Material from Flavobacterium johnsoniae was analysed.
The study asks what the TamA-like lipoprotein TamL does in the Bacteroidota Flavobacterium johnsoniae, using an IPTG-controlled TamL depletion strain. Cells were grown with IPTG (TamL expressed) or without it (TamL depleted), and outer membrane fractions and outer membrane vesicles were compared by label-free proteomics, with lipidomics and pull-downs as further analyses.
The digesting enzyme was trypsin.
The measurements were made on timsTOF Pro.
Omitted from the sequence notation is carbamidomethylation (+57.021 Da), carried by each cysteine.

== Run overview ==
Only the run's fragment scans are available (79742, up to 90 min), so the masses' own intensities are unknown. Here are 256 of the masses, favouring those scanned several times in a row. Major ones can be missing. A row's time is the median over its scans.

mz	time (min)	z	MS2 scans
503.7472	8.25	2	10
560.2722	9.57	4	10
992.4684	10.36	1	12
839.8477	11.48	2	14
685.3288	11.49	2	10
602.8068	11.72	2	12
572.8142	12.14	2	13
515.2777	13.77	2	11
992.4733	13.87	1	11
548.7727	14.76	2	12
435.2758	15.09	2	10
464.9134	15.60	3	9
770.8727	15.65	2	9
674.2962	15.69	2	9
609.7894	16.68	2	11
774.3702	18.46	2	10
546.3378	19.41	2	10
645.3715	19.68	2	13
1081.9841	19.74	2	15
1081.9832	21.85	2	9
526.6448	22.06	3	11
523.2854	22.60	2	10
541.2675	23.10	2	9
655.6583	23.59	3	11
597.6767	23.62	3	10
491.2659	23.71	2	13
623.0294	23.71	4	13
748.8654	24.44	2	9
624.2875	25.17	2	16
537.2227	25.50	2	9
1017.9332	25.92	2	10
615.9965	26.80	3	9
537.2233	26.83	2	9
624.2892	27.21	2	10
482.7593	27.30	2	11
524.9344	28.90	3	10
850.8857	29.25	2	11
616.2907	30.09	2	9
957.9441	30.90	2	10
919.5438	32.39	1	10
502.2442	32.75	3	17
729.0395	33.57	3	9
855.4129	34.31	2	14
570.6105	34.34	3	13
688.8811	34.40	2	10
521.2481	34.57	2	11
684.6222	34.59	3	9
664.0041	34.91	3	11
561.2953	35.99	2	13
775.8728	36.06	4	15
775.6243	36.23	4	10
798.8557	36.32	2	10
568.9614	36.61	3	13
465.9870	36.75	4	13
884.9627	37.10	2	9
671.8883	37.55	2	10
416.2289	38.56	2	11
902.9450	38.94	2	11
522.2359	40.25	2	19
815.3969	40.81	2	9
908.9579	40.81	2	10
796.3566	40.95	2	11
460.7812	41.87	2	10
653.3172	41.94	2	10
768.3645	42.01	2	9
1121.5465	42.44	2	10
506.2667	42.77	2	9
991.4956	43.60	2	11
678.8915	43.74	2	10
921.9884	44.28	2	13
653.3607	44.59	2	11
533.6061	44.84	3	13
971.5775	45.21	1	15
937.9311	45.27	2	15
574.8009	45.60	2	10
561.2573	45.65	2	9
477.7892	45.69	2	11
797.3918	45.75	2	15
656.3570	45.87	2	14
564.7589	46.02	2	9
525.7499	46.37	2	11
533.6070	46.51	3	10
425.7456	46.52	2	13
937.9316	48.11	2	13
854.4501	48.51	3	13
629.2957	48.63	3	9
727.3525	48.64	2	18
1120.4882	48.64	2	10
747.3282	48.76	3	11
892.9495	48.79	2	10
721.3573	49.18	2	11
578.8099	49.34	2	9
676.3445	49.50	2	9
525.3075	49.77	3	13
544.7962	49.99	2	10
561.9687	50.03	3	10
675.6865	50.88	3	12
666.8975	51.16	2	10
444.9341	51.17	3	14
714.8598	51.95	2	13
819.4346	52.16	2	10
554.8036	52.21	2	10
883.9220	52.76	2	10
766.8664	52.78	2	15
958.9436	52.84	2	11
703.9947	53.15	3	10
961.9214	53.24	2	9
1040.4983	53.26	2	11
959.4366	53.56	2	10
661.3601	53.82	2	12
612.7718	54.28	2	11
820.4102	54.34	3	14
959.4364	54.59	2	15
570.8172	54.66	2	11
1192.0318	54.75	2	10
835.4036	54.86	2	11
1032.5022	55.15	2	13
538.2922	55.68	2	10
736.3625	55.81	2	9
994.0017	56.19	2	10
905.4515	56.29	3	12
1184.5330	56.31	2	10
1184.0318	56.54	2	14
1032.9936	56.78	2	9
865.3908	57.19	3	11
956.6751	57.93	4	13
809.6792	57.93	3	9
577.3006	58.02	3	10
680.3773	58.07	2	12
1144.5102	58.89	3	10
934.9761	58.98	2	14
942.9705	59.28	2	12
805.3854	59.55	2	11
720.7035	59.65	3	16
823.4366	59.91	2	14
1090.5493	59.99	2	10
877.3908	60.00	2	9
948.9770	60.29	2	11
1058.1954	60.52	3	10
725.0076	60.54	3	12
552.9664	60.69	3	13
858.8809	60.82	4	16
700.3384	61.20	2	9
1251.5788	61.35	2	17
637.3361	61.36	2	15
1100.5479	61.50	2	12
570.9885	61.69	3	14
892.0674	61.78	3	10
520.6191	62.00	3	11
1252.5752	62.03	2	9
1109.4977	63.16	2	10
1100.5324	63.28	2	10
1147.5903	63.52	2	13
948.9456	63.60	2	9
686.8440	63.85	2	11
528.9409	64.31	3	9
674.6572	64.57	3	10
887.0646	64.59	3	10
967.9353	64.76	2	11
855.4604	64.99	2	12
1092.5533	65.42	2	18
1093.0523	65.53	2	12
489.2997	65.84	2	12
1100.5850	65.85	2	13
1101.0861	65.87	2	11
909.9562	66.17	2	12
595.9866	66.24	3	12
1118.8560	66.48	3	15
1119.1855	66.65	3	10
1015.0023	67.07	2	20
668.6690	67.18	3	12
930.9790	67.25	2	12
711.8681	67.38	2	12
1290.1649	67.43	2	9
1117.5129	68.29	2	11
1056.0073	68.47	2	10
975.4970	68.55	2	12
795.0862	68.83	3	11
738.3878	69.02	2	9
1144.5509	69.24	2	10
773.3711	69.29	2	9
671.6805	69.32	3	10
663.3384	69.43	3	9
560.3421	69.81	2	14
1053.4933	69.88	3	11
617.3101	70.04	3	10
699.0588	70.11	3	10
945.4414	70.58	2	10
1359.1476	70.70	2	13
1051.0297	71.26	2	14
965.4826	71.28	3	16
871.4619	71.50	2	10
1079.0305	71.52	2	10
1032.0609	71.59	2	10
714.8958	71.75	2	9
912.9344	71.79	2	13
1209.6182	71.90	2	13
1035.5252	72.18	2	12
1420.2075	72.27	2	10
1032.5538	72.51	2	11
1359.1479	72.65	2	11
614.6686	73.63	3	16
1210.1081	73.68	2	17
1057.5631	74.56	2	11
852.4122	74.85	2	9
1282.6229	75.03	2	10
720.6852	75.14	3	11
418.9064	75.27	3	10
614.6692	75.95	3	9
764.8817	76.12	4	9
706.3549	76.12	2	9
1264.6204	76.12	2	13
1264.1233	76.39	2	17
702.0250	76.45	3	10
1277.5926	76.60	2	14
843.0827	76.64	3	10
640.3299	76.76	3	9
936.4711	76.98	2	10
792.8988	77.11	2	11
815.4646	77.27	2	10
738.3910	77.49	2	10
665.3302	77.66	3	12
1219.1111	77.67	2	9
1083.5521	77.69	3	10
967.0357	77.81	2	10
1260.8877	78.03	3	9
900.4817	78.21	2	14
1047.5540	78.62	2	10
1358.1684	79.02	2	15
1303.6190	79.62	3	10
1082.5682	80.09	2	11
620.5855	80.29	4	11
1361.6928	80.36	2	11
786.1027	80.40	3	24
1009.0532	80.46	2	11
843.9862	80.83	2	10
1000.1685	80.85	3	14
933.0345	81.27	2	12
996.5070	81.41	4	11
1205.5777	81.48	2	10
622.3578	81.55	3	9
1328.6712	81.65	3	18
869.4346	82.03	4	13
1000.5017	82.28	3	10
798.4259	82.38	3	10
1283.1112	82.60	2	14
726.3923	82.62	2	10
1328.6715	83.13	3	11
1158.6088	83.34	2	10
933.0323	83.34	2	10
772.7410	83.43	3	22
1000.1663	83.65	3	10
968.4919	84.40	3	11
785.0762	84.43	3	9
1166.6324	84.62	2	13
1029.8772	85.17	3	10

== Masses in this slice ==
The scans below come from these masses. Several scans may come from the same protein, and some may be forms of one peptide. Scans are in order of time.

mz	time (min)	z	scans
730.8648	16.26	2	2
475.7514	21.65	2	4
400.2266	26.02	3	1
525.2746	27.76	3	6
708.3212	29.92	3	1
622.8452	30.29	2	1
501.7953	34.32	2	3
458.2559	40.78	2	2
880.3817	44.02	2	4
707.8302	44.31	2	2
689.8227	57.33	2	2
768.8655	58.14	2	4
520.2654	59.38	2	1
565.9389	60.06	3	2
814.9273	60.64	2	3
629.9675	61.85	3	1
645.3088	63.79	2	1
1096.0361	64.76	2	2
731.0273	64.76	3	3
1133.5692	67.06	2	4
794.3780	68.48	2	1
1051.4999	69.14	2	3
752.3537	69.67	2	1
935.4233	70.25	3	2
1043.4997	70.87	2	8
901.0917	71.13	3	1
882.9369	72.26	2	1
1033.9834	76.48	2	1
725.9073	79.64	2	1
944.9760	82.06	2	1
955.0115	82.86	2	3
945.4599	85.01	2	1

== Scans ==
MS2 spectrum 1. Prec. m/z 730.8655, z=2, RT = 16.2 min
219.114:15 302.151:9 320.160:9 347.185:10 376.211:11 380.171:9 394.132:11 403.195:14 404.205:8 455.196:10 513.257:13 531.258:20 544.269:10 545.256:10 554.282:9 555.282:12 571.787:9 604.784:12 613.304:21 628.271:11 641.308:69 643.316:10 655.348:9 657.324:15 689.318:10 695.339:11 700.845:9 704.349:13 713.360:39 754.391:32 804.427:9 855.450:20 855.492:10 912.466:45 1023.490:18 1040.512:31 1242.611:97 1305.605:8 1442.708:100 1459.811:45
Sequence: FATTQGTLSHANGR (99%)
Ions assigned:
219.114,b2+
302.151,b3-H2O+
320.160,b3+
403.195,b4-H2O+
531.258,b5-H2O+
554.282,y5+
613.304,y12-NH3++
641.308,y6+
657.324,y13++
689.318,b7-H2O+
754.391,y7+
855.450,y8+
912.466,y9+
1023.490,y10-NH3+
1040.512,y10+
1242.611,y12+

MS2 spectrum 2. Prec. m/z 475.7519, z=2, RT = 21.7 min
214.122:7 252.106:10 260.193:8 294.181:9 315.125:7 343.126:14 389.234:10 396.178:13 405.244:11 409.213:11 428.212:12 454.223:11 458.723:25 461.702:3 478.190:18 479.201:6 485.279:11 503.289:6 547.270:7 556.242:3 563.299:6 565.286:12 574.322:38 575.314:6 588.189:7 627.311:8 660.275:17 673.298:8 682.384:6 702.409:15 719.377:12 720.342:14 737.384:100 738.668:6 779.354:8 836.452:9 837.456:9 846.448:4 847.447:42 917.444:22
Sequence: NVYANELK (99%)
Ions assigned:
214.122,b2+
260.193,y2+
389.234,y3+
428.212,internal ANEL
478.190,internal YANE
485.279,y4-H2O+
503.289,y4+
574.322,y5+
673.298,b6-H2O+
719.377,y6-H2O+
737.384,y6+
836.452,y7+

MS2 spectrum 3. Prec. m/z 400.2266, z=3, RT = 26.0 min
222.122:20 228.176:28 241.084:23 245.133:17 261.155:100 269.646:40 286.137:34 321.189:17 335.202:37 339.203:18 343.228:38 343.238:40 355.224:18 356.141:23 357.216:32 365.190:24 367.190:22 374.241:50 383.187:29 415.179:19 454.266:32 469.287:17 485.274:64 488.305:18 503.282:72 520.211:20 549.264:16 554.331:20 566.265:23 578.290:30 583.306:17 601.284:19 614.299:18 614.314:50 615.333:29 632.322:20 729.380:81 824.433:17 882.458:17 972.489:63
Sequence: VKEIPEELGGK (99%)
Ions assigned:
261.155,y3+
339.203,b3-H2O+
357.216,b3+
365.190,y7++
374.241,y4+
485.274,y5-H2O+
503.282,y5+
614.314,y6-H2O+
632.322,y6+
729.380,y7+

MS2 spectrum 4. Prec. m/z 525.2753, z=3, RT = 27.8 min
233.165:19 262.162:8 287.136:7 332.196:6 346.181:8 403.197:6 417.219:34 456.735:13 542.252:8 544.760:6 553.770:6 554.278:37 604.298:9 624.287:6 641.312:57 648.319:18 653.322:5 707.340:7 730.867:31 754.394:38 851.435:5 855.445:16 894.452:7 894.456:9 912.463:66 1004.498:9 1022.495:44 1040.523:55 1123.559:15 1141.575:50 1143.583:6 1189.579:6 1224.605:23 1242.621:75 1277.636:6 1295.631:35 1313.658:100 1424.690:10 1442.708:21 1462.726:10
Compared with scan 1, the neutral mass is about 113.09 Da heavier. Shared peaks include that scan's y5+, y6+, y7+, y8+, y9+, y10+ and y12+. Moved by the same mass: scan 1's b2+ to 332.196 (b3+ here).
Sequence: IFATTQGTLSHANGR (99%)
Ions assigned:
233.165,a2+
287.136,internal TQG
332.196,b3+
346.181,y3+
417.219,y4+
456.735,y9++
554.278,y5+
624.287,y6-NH3+
641.312,y6+
648.319,y13-H2O++
730.867,y14++
754.394,y7+
855.445,y8+
894.456,y9-H2O+
912.463,y9+
1040.523,y10+
1123.559,y11-H2O+
1141.575,y11+
1224.605,y12-H2O+
1242.621,y12+
1295.631,y13-H2O+
1313.658,y13+
1442.708,y14-H2O+

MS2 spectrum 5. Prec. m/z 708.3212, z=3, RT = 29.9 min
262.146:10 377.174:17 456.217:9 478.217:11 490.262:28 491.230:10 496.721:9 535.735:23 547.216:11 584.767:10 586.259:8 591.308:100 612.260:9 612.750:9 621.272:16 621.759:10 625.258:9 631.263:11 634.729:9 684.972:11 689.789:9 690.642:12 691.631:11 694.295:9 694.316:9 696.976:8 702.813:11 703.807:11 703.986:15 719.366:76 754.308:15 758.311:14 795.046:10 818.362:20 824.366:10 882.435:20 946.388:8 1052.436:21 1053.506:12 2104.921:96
Sequence: TLHNFNNNDGNYQTIDSR (90%)
Ions assigned:
377.174,y3+
478.217,b8++
490.262,y4+
535.735,b9++
584.767,y10++
591.308,y5+
612.260,b11-H2O++
612.750,b11-NH3++
621.272,b11++
689.789,y12-H2O++
694.295,b12-NH3++
702.813,b12++
719.366,y6+
758.311,b13-NH3++
824.366,b7-NH3+
882.435,y7+
946.388,y16-NH3++
1052.436,b9-H2O+
1053.506,y9+

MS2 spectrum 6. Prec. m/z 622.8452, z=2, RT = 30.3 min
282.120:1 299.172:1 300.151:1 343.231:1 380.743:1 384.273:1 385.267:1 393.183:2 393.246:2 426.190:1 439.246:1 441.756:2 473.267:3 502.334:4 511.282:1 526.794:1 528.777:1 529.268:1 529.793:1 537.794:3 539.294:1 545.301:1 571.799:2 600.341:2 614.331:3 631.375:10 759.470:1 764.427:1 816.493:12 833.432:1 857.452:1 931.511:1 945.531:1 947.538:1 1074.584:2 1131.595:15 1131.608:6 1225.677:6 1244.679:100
Sequence: IGEEGKELLTR (99%)
Ions assigned:
300.151,b3+
473.267,y8++
502.334,y4+
537.794,y9++
614.331,precursor-NH3++
631.375,y5+
759.470,y6+
816.493,y7+
945.531,y8+
1074.584,y9+
1131.595,y10+
1244.679,precursor+

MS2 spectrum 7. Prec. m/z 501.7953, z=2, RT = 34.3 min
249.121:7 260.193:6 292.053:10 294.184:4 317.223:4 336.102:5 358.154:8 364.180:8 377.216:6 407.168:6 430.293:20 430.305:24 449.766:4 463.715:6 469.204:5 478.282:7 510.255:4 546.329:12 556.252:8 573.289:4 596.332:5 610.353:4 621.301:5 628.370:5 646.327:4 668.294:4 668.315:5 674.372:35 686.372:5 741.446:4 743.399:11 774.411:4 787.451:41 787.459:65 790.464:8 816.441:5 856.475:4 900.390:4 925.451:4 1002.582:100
Sequence: SKLEDLGLK (99%)
Ions assigned:
260.193,y2+
317.223,y3+
430.305,y4+
449.766,y8-NH3++
556.252,b5-NH3+
573.289,b5+
674.372,y6+
686.372,b6+
743.399,b7+
787.459,y7+
856.475,b8+
1002.582,precursor+

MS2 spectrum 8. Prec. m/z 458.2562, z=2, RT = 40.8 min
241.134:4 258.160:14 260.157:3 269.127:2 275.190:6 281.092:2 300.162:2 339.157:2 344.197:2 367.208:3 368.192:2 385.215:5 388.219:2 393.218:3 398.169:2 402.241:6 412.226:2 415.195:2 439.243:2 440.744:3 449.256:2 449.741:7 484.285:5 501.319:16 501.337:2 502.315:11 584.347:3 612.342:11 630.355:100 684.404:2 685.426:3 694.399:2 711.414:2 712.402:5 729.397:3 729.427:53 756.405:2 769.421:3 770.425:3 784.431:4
Sequence: WVEVQVR (99%)
Ions assigned:
258.160,a2+
385.215,y3-NH3+
402.241,y3+
415.195,b3+
449.256,precursor-H2O++
449.741,precursor-NH3++
484.285,y4-NH3+
501.319,y4+
612.342,y5-H2O+
630.355,y5+
711.414,y6-H2O+
712.402,y6-NH3+
729.427,y6+

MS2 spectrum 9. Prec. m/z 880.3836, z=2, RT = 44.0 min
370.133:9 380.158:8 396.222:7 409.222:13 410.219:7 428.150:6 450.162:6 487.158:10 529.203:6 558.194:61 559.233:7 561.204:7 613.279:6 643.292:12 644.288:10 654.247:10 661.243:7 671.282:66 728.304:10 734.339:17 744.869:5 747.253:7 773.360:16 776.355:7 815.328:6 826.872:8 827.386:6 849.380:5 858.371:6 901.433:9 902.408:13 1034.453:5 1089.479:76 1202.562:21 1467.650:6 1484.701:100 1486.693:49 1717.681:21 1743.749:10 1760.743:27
Sequence: DCPNAIGMQSNYAYR (99%)
Ions assigned:
396.222,internal PNAI
409.222,y3+
487.158,b4+
558.194,b5+
643.292,a6+
654.247,b6-NH3+
671.282,b6+
728.304,b7+
734.339,y13-NH3++
773.360,y6+
1089.479,y9+
1202.562,y10+
1467.650,y13-NH3+
1484.701,y13+

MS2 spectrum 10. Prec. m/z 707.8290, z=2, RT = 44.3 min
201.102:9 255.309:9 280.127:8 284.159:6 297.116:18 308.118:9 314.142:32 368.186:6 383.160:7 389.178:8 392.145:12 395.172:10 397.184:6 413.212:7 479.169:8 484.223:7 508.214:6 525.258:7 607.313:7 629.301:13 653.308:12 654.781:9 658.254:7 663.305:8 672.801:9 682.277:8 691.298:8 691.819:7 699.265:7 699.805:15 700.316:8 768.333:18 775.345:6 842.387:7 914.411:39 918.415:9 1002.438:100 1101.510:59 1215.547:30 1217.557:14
Sequence: AQNVSFDEVYDK (90%)
Ions assigned:
297.116,b3-NH3+
314.142,b3+
392.145,internal FDE
413.212,b4+
629.301,b6-H2O+
653.308,y5+
663.305,y11-H2O++
768.333,y6+
1002.438,y8+
1101.510,y9+
1215.547,y10+

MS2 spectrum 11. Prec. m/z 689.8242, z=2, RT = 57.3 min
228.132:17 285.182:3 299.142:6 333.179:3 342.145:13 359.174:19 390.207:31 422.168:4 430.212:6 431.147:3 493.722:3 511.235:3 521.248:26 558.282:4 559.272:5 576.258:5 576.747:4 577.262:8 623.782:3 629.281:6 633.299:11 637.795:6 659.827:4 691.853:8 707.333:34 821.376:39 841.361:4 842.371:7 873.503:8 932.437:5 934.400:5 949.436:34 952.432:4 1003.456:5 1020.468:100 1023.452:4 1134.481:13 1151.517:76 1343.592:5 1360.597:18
Sequence: NLMAQNWMTNR (99%)
Ions assigned:
228.132,b2+
342.145,b3-NH3+
359.174,b3+
390.207,y3+
430.212,b4+
521.248,y4+
576.258,y9++
623.782,y10-H2O++
707.333,y5+
821.376,y6+
841.361,b7-NH3+
949.436,y7+
1003.456,y8-NH3+
1020.468,y8+
1134.481,y9-NH3+
1151.517,y9+

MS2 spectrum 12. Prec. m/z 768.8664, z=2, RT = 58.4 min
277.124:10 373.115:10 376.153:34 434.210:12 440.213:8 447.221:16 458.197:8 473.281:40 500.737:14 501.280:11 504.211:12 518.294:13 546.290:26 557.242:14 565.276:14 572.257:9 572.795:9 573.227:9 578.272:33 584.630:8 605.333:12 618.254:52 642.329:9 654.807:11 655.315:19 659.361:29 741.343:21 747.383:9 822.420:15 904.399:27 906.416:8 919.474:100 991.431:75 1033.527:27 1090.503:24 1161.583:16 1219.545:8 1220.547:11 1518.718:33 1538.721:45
Sequence: DIM[Oxidation]QNPYWAINR (99%)
Ions assigned:
376.153,b3+
440.213,b4-CH4SO+
473.281,y4+
504.211,b4+
618.254,b5+
642.329,y5-NH3+
654.807,y10++
659.361,y5+
822.420,y6+
919.474,y7+
1033.527,y8+
1161.583,y9+
Probably mixed in: LGFEVSYYNSETK/2 at m/z 768.86, with b4+ 447.221, b5+ 546.290, y5+ 578.272, y6+ 741.343, y7+ 904.399, y8+ 991.431, y9+ 1090.503, y10+ 1219.545

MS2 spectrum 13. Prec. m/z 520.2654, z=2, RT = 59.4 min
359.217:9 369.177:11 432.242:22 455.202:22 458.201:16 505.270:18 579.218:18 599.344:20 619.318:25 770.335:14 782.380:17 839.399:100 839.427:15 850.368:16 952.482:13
Sequence: SIGYNFNPK (99%)
Ions assigned:
505.270,y4+
619.318,y5+
782.380,y6+
839.399,y7+
952.482,y8+

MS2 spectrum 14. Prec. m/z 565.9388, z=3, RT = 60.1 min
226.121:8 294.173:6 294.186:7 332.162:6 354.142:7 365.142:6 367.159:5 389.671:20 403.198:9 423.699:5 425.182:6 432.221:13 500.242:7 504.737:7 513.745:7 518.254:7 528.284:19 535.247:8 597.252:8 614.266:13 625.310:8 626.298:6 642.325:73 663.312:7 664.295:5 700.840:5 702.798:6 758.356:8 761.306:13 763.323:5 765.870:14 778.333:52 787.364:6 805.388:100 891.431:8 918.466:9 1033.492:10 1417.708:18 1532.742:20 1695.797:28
Sequence: YDKQQDIYNSFFK (99%)
Ions assigned:
294.186,y2+
332.162,b5++
389.671,b6++
403.198,y6++
528.284,y4+
535.247,b4+
625.310,y5-NH3+
642.325,y5+
663.312,b5+
700.840,y11-NH3++
758.356,y12-NH3++
761.306,b6-NH3+
778.333,b6+
787.364,y6-H2O+
805.388,y6+
891.431,b7+
918.466,y7+
1033.492,y8+
1417.708,y11+
1532.742,y12+
1695.797,precursor+

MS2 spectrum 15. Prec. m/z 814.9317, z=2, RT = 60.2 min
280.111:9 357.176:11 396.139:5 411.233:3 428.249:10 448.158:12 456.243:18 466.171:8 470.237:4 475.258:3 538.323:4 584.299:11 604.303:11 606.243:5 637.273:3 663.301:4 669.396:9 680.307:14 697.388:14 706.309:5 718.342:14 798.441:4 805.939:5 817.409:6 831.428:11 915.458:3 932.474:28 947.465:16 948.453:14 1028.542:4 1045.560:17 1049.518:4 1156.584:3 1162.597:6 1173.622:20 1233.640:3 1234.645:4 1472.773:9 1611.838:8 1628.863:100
Sequence: VGEGIQLTLNENSVR (75%)
Ions assigned:
357.176,internal LNE
428.249,a5+
456.243,b5+
475.258,y4+
584.299,b6+
604.303,y5+
697.388,b7+
718.342,y6+
798.441,b8+
805.939,precursor-H2O++
831.428,y7+
915.458,y8-NH3+
932.474,y8+
1028.542,y9-NH3+
1045.560,y9+
1156.584,y10-NH3+
1173.622,y10+
1472.773,y13+
1628.863,precursor+

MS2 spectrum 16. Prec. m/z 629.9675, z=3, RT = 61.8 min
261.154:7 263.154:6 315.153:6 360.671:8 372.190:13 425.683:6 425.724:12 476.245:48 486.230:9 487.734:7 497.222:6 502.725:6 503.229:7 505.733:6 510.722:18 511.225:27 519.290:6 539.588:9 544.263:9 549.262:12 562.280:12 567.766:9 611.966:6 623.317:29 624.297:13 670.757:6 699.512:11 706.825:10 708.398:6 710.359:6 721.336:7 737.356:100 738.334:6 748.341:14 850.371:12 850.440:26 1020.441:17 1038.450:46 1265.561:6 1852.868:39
Sequence: GDKFTWDSTINFSQNK (90%)
Ions assigned:
261.154,y2+
360.671,y6-NH3++
372.190,y3-NH3+
425.724,y7++
476.245,y4+
510.722,b9-H2O++
549.262,b5+
623.317,y5+
706.825,b12++
737.356,y6+
850.371,b7+
850.440,y7+
1020.441,b9-H2O+
1038.450,b9+

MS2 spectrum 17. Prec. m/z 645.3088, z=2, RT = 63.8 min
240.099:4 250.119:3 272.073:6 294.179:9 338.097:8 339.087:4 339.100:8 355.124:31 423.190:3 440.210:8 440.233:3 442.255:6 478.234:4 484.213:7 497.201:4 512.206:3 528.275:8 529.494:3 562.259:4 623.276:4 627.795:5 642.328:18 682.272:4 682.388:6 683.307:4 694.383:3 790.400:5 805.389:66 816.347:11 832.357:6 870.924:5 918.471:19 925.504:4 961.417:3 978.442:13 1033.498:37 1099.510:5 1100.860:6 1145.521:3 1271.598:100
Relative to scan 14, the neutral mass is about 406.19 Da lighter. The peaks in common include scan 14's y2+, y4+, y5+, y6+, y7+ and y8+.
Sequence: QQDIYNSFFK (99%)
Ions assigned:
240.099,b2-NH3+
294.179,y2+
355.124,b3-NH3+
528.275,y4+
642.328,y5+
805.389,y6+
832.357,b7-NH3+
918.471,y7+
978.442,b8-H2O+
1033.498,y8+

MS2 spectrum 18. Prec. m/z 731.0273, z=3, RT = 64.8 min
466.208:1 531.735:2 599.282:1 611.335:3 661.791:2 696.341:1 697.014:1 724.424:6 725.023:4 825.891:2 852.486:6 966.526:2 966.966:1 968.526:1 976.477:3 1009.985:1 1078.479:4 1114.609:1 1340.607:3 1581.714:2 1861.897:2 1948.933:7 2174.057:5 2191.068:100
Sequence: NKSEDKNDFFNGALSLTYK (90%)
Ions assigned:
466.208,b8++
611.335,y5+
661.791,b11-NH3++
724.424,y6+
725.023,precursor-H2O+++
852.486,y8+
966.526,y9+
1078.479,b9+
1861.897,y16+
1948.933,y17+
2191.068,precursor+

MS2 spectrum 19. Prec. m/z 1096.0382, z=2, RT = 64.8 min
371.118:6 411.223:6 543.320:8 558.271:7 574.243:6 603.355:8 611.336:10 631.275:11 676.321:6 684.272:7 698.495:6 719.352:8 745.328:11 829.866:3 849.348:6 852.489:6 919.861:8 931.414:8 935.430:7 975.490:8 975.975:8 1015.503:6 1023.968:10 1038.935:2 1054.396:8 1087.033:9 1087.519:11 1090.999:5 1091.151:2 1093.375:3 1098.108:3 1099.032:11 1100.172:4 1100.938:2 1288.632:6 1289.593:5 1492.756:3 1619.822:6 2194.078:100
Sequence: NKSEDKNDFFNGALSLTYK (90%)
Ions assigned:
411.223,y3+
574.243,b5+
611.336,y5+
852.489,y8+
931.414,b8+
1087.033,precursor-H2O++
1087.519,precursor-NH3++

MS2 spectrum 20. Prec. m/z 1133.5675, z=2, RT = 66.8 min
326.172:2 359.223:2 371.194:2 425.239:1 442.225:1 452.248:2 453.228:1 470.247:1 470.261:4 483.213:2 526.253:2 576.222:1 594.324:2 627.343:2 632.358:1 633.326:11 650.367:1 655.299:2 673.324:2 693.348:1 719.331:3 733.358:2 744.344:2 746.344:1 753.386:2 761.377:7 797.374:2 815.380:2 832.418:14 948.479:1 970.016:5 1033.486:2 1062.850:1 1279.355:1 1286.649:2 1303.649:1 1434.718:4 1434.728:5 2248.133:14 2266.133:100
Sequence: QLEVYGAAPASQASIDAYVNAK (90%)
Ions assigned:
371.194,b3+
452.248,b4-H2O+
453.228,b4-NH3+
470.261,b4+
594.324,y5+
633.326,b5+
673.324,b6-NH3+
744.344,b7-NH3+
753.386,y15++
761.377,b7+
815.380,b8-NH3+
832.418,b8+
948.479,y19++
1286.649,b13+
1434.718,y14+
2266.133,precursor+

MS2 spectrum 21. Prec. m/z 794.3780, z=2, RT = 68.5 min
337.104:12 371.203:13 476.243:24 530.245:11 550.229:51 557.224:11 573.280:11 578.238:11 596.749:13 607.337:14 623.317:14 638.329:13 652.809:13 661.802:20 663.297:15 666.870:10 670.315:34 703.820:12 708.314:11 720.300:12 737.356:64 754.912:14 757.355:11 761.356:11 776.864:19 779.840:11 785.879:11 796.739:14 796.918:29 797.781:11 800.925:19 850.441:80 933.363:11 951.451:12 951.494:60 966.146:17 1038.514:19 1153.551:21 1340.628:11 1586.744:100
Against scan 16, this peptide measures about 300.14 Da lighter. Shared peaks include scan 16's y4+, y5+, y6+ and y7+. Shifted by that mass: that scan's b7+ to 550.229 (b4+ here).
Sequence: FTWDSTINFSQNK (99%)
Ions assigned:
371.203,y3-H2O+
476.243,y4+
550.229,b4+
623.317,y5+
661.802,y11-NH3++
670.315,y11++
720.300,b6-H2O+
737.356,y6+
850.441,y7+
951.494,y8+
1038.514,y9+
1153.551,y10+

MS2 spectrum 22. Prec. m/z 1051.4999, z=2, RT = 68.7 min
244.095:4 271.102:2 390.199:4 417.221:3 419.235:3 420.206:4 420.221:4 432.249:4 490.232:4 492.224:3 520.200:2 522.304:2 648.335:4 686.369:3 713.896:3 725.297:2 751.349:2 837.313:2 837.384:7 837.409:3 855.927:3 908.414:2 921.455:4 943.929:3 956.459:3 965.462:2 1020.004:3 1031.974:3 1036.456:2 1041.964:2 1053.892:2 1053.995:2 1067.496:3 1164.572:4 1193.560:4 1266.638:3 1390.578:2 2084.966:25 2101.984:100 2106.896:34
Sequence: FGGEVM[Oxidation]SLTQAQNDAFGVSK (90%)
Ions assigned:
490.232,b5+
837.384,b8+
837.409,y8+
965.462,y9+
1164.572,y11+
2101.984,precursor+

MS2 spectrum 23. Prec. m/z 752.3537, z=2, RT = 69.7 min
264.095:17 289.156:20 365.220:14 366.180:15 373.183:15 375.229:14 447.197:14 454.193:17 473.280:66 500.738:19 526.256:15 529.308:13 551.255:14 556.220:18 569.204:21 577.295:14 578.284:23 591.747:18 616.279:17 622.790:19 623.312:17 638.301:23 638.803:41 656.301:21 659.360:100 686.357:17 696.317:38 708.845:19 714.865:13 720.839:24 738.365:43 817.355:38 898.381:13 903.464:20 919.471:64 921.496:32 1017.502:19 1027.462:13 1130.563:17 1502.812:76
Sequence: DIMQN[Ammonia-loss]PYWAINR (25%); alternatively DIMQ[Ammonia-loss]NPYWAINR (10%)
Ions assigned for the leading candidate:
289.156,y2+
447.197,internal PYW
473.280,y4+
638.301,y10++
659.360,y5+
919.471,y7+

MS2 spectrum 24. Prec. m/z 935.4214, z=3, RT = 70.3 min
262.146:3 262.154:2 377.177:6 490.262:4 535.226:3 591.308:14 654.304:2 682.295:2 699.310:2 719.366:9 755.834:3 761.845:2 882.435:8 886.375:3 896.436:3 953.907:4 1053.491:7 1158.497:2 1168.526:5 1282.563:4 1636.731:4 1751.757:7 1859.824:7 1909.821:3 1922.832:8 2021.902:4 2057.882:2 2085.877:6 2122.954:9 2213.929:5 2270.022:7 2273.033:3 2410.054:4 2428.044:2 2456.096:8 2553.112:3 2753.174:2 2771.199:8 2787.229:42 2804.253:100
Against scan 5, the neutral mass is about 681.30 Da heavier. The peaks in common include that scan's y3+, y4+, y5+, y6+, y7+ and y9+.
Sequence: YANWFTLHNFNNNDGNYQTIDSR (99%)
Ions assigned:
262.154,y2+
377.177,y3+
490.262,y4+
535.226,b4+
591.308,y5+
654.304,a5+
682.295,b5+
719.366,y6+
755.834,y13++
761.845,b12++
882.435,y7+
886.375,y15++
896.436,b7+
1053.491,y9+
1168.526,y10+
1282.563,y11+
1636.731,b13+
1751.757,b14+
1922.832,b16+
2021.902,y17+
2057.882,a17+
2085.877,b17+
2122.954,y18+
2213.929,b18+
2270.022,y19+
2410.054,b20-H2O+
2428.044,b20+
2456.096,y20+
2553.112,y21-NH3+
2804.253,precursor+

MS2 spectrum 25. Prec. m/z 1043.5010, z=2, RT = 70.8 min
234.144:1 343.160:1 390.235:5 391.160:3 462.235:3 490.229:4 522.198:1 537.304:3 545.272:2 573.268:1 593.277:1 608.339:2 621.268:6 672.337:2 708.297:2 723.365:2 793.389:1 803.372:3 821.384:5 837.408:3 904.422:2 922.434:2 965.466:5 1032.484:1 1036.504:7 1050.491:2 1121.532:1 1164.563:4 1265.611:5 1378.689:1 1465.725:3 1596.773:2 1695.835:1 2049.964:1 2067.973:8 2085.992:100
Relative to scan 22, this peptide measures about 16.00 Da lighter. Shared peaks include that scan's b5+, y8+, y9+ and y11+. Moved by the same mass: scan 22's b8+ to 821.384.
Sequence: FGGEVMSLTQAQNDAFGVSK (99%)
Ions assigned:
234.144,y2+
343.160,internal GGEV
390.235,y4+
391.160,b4+
462.235,a5+
490.229,b5+
537.304,y5+
593.277,a6+
608.339,y6+
621.268,b6+
708.297,b7+
723.365,y7+
793.389,a8+
803.372,b8-H2O+
821.384,b8+
837.408,y8+
904.422,b9-H2O+
922.434,b9+
965.466,y9+
1032.484,b10-H2O+
1036.504,y10+
1050.491,b10+
1121.532,b11+
1164.563,y11+
1265.611,y12+
1378.689,y13+
1465.725,y14+
1596.773,y15+
1695.835,y16+
2085.992,precursor+

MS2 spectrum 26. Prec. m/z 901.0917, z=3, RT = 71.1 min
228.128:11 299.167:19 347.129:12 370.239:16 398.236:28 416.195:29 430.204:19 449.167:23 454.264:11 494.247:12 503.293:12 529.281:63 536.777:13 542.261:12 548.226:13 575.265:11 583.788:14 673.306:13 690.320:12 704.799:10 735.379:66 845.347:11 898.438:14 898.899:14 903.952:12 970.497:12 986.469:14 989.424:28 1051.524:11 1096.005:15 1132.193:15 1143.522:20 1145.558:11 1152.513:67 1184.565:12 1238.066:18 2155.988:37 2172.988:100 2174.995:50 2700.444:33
Sequence: INAVMPDGTAVTTMDAQSYYT[Dehydrated]TVGGR (20%); alternatively INAVMPDGTAVTTMDAQSYYTT[Dehydrated]VGGR (20%)
Ions assigned for the leading candidate:
299.167,b3+
398.236,b4+
416.195,internal NAVM
449.167,internal TTMD
529.281,b5+
583.788,y11-H2O++
735.379,y7+
898.438,y8+
1051.524,b11-H2O+
1143.522,y22-H2O++
1152.513,y22++
1184.565,y11+
2155.988,y21-NH3+
2172.988,y21+

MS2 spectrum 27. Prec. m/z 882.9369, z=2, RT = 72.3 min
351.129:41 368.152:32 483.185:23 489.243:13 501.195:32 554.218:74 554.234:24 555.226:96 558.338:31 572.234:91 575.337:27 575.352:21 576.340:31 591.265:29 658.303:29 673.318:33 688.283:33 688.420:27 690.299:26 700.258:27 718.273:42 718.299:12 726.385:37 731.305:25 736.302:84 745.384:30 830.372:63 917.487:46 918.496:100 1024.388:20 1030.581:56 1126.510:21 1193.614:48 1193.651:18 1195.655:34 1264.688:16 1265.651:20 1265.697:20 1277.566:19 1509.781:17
Sequence: EQQDAYINDISEVIK (99%)
Ions assigned:
368.152,b3-H2O+
483.185,b4-H2O+
501.195,b4+
554.218,b5-H2O+
572.234,b5+
575.337,y5+
688.420,y6+
718.273,b6-NH3+
745.384,y13-H2O++
830.372,b7-H2O+
917.487,y8+
1030.581,y9+
1193.651,y10+
1264.688,y11+
1265.697,y11+ iso1
1277.566,b11+

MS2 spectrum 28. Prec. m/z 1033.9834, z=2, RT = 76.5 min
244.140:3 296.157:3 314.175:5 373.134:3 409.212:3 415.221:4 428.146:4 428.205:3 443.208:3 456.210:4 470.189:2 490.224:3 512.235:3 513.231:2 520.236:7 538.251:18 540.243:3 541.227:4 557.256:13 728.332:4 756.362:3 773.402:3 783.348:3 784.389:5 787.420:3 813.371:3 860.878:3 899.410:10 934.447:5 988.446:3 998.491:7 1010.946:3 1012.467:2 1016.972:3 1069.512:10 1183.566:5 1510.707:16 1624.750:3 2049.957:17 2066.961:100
Sequence: EALENPETNAVDFVEDFK (99%)
Ions assigned:
296.157,b3-H2O+
314.175,b3+
409.212,y3+
415.221,a4+
443.208,b4+
470.189,internal ENPE
513.231,internal PETNA
520.236,y4-H2O+
538.251,y4+
557.256,b5+
783.348,b7+
784.389,y6+
899.410,y7+
998.491,y8+
1069.512,y9+
1183.566,y10+
1510.707,y13+
1624.750,y14+
2066.961,precursor+

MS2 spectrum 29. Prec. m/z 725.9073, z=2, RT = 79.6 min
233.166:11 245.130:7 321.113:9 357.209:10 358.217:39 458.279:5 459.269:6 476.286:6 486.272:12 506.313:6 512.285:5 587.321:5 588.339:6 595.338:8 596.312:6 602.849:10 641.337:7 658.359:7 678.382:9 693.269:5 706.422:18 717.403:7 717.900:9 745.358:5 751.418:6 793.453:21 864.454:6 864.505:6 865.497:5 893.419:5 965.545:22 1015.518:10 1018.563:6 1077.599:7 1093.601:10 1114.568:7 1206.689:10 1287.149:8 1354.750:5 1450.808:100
Sequence: PFIQTASISFIAR (99%)
Ions assigned:
245.130,b2+
358.217,b3+
458.279,a4+
486.272,b4+
506.313,y4+
587.321,b5+
595.338,y11-NH3++
641.337,b6-NH3+
658.359,b6+
706.422,y6+
717.403,precursor-NH3++
717.900,precursor-NH3++ iso1
793.453,y7+
864.505,y8+
965.545,y9+
1093.601,y10+
1206.689,y11+
1450.808,precursor+

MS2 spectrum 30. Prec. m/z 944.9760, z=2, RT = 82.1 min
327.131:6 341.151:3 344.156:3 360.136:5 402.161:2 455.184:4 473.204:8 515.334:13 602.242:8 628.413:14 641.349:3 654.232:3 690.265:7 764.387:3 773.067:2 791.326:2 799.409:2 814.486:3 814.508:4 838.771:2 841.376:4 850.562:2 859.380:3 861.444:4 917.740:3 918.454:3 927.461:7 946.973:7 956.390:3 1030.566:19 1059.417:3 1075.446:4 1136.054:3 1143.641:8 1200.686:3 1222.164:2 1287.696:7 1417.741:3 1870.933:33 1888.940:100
Sequence: NGATEESGLDTWLNLLR (99%)
Ions assigned:
327.131,b4-NH3+
344.156,b4+
455.184,b5-H2O+
473.204,b5+
515.334,y4+
602.242,b6+
628.413,y5+
764.387,y13-H2O++
814.486,y6+
841.376,b9-H2O+
859.380,b9+
956.390,b10-H2O+
1030.566,y8+
1075.446,b11+
1143.641,y9+
1200.686,y10+
1287.696,y11+
1888.940,precursor+

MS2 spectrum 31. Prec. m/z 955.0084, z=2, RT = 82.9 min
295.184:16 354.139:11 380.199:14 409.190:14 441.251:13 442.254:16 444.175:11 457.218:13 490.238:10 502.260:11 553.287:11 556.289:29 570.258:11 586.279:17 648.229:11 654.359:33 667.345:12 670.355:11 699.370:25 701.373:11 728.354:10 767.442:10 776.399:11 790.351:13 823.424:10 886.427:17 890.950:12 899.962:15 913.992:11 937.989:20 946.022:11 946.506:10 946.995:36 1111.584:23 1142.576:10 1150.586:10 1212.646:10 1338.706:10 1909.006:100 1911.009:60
Sequence: ITLNEQVTNELVNFFK (90%)
Ions assigned:
409.190,internal NFF
441.251,y3+
553.287,b5-H2O+
556.289,y9++
654.359,y5+
699.370,b6+
767.442,y6+
946.506,precursor-NH3++
1111.584,y9+
1142.576,b10+
1338.706,y11+
1909.006,precursor+

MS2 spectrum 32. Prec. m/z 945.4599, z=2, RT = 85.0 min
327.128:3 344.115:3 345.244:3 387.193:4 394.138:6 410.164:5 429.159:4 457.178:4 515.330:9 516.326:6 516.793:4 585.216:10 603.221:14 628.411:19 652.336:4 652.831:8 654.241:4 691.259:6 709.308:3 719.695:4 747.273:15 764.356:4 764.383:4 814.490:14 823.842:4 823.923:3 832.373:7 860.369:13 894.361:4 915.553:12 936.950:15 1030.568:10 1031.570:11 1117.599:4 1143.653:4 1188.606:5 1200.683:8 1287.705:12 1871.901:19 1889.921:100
Compared with scan 30, this peptide measures about 0.97 Da heavier. The peaks in common include scan 30's y4+, y5+, y6+, y8+, y9+, y10+ and y11+. Moved by the same mass: scan 30's b6+ to 603.221.
Sequence: N[Deamidated]GATEESGLDTWLNLLR (98%)
Ions assigned:
327.128,b4-H2O+
515.330,y4+
585.216,b6-H2O+
603.221,b6+
628.411,y5+
747.273,b8+
764.383,y13-H2O++
814.490,y6+
823.923,y14++
832.373,a9+
860.369,b9+
915.553,y7+
936.950,precursor-NH3++
1030.568,y8+
1031.570,y8+ iso1
1143.653,y9+
1200.683,y10+
1287.705,y11+
1889.921,precursor+

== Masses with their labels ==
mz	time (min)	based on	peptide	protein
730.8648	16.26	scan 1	FATTQGTLSHANGR	SusC-like TonB-dependent receptor (A5FB67)
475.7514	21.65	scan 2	NVYANELK	Starch-binding associating with outer membrane (A0A1M5IBU1)
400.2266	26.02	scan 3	VKEIPEELGGK	SusC-like TonB-dependent receptor (A5FB67)
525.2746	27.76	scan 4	IFATTQGTLSHANGR	SusC-like TonB-dependent receptor (A5FB67)
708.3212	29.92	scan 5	TLHNFNNNDGNYQTIDSR	SusC-like TonB-dependent receptor (A5FB67)
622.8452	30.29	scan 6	IGEEGKELLTR	GTP pyrophosphokinase (A0A1M5PTW2)
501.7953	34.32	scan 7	SKLEDLGLK	GTP pyrophosphokinase (A0A1M5PTW2)
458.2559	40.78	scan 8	WVEVQVR	GTP pyrophosphokinase (A0A1M5PTW2)
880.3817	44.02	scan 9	DCPNAIGMQSNYAYR	GTP pyrophosphokinase (A0A1M5PTW2)
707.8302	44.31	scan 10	AQNVSFDEVYDK	GTP pyrophosphokinase (A0A1M5PTW2)
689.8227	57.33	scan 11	NLMAQNWMTNR	SusC-like TonB-dependent receptor (A5FB67)
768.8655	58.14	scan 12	DIM[Oxidation]QNPYWAINR	SusC-like TonB-dependent receptor (A5FB67)
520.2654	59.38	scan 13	SIGYNFNPK	SusC-like TonB-dependent receptor (A5FB67)
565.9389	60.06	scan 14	YDKQQDIYNSFFK	Starch-binding associating with outer membrane (A0A1M5IBU1)
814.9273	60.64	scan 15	VGEGIQLTLNENSVR (uncertain)	-
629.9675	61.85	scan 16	GDKFTWDSTINFSQNK	SusC-like TonB-dependent receptor (A5FB67)
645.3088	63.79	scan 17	QQDIYNSFFK	Starch-binding associating with outer membrane (A0A1M5IBU1)
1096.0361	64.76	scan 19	NKSEDKNDFFNGALSLTYK	SusC-like TonB-dependent receptor (A5FB67)
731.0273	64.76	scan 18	NKSEDKNDFFNGALSLTYK	SusC-like TonB-dependent receptor (A5FB67)
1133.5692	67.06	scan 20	QLEVYGAAPASQASIDAYVNAK	Starch-binding associating with outer membrane (A0A1M5IBU1)
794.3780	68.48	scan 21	FTWDSTINFSQNK	SusC-like TonB-dependent receptor (A5FB67)
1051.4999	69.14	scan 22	FGGEVM[Oxidation]SLTQAQNDAFGVSK	SusC-like TonB-dependent receptor (A5FB67)
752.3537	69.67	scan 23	DIMQN[Ammonia-loss]PYWAINR (only a guess)	SusC-like TonB-dependent receptor (A5FB67), if the peptide is right
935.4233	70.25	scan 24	YANWFTLHNFNNNDGNYQTIDSR	SusC-like TonB-dependent receptor (A5FB67)
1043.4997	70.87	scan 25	FGGEVMSLTQAQNDAFGVSK	SusC-like TonB-dependent receptor (A5FB67)
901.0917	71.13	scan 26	INAVMPDGTAVTTMDAQSYYT[Dehydrated]TVGGR (only a guess)	SusC-like TonB-dependent receptor (A5FB67), if the peptide is right
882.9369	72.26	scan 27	EQQDAYINDISEVIK	GTP pyrophosphokinase (A0A1M5PTW2)
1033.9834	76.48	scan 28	EALENPETNAVDFVEDFK	GTP pyrophosphokinase (A0A1M5PTW2)
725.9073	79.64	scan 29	PFIQTASISFIAR	SusC-like TonB-dependent receptor (A5FB67)
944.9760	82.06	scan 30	NGATEESGLDTWLNLLR	GTP pyrophosphokinase (A0A1M5PTW2)
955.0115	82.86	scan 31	ITLNEQVTNELVNFFK	GTP pyrophosphokinase (A0A1M5PTW2)
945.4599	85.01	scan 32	N[Deamidated]GATEESGLDTWLNLLR	GTP pyrophosphokinase (A0A1M5PTW2)

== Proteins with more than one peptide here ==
- Scans 1, 3, 4, 5, 11, 12, 13, 16, 18, 19, 21, 22, 24, 25 and 29: 13 peptides of SusC-like TonB-dependent receptor (Fjoh_4559, A5FB67). These scans cover residues 412-453, 477-491, 549-571, 754-769, 772-782, 865-884, 942-950 and 953-965 of its 1010 residues. Scans 23 and 26 may belong here too.
- Scans 2, 14, 17 and 20: 4 peptides of Starch-binding associating with outer membrane (SAMN05444388_10230, A0A1M5IBU1). These scans cover residues 96-103, 161-173 and 392-413 of its 505 residues.
- Scans 6, 7, 8, 9, 10, 27, 28, 30, 31 and 32: 9 peptides of GTP pyrophosphokinase (SAMN05444388_10639, A0A1M5PTW2). These scans cover residues 194-202, 221-235, 263-274, 336-342, 362-396, 497-507, 514-529 and 634-648 of its 740 residues.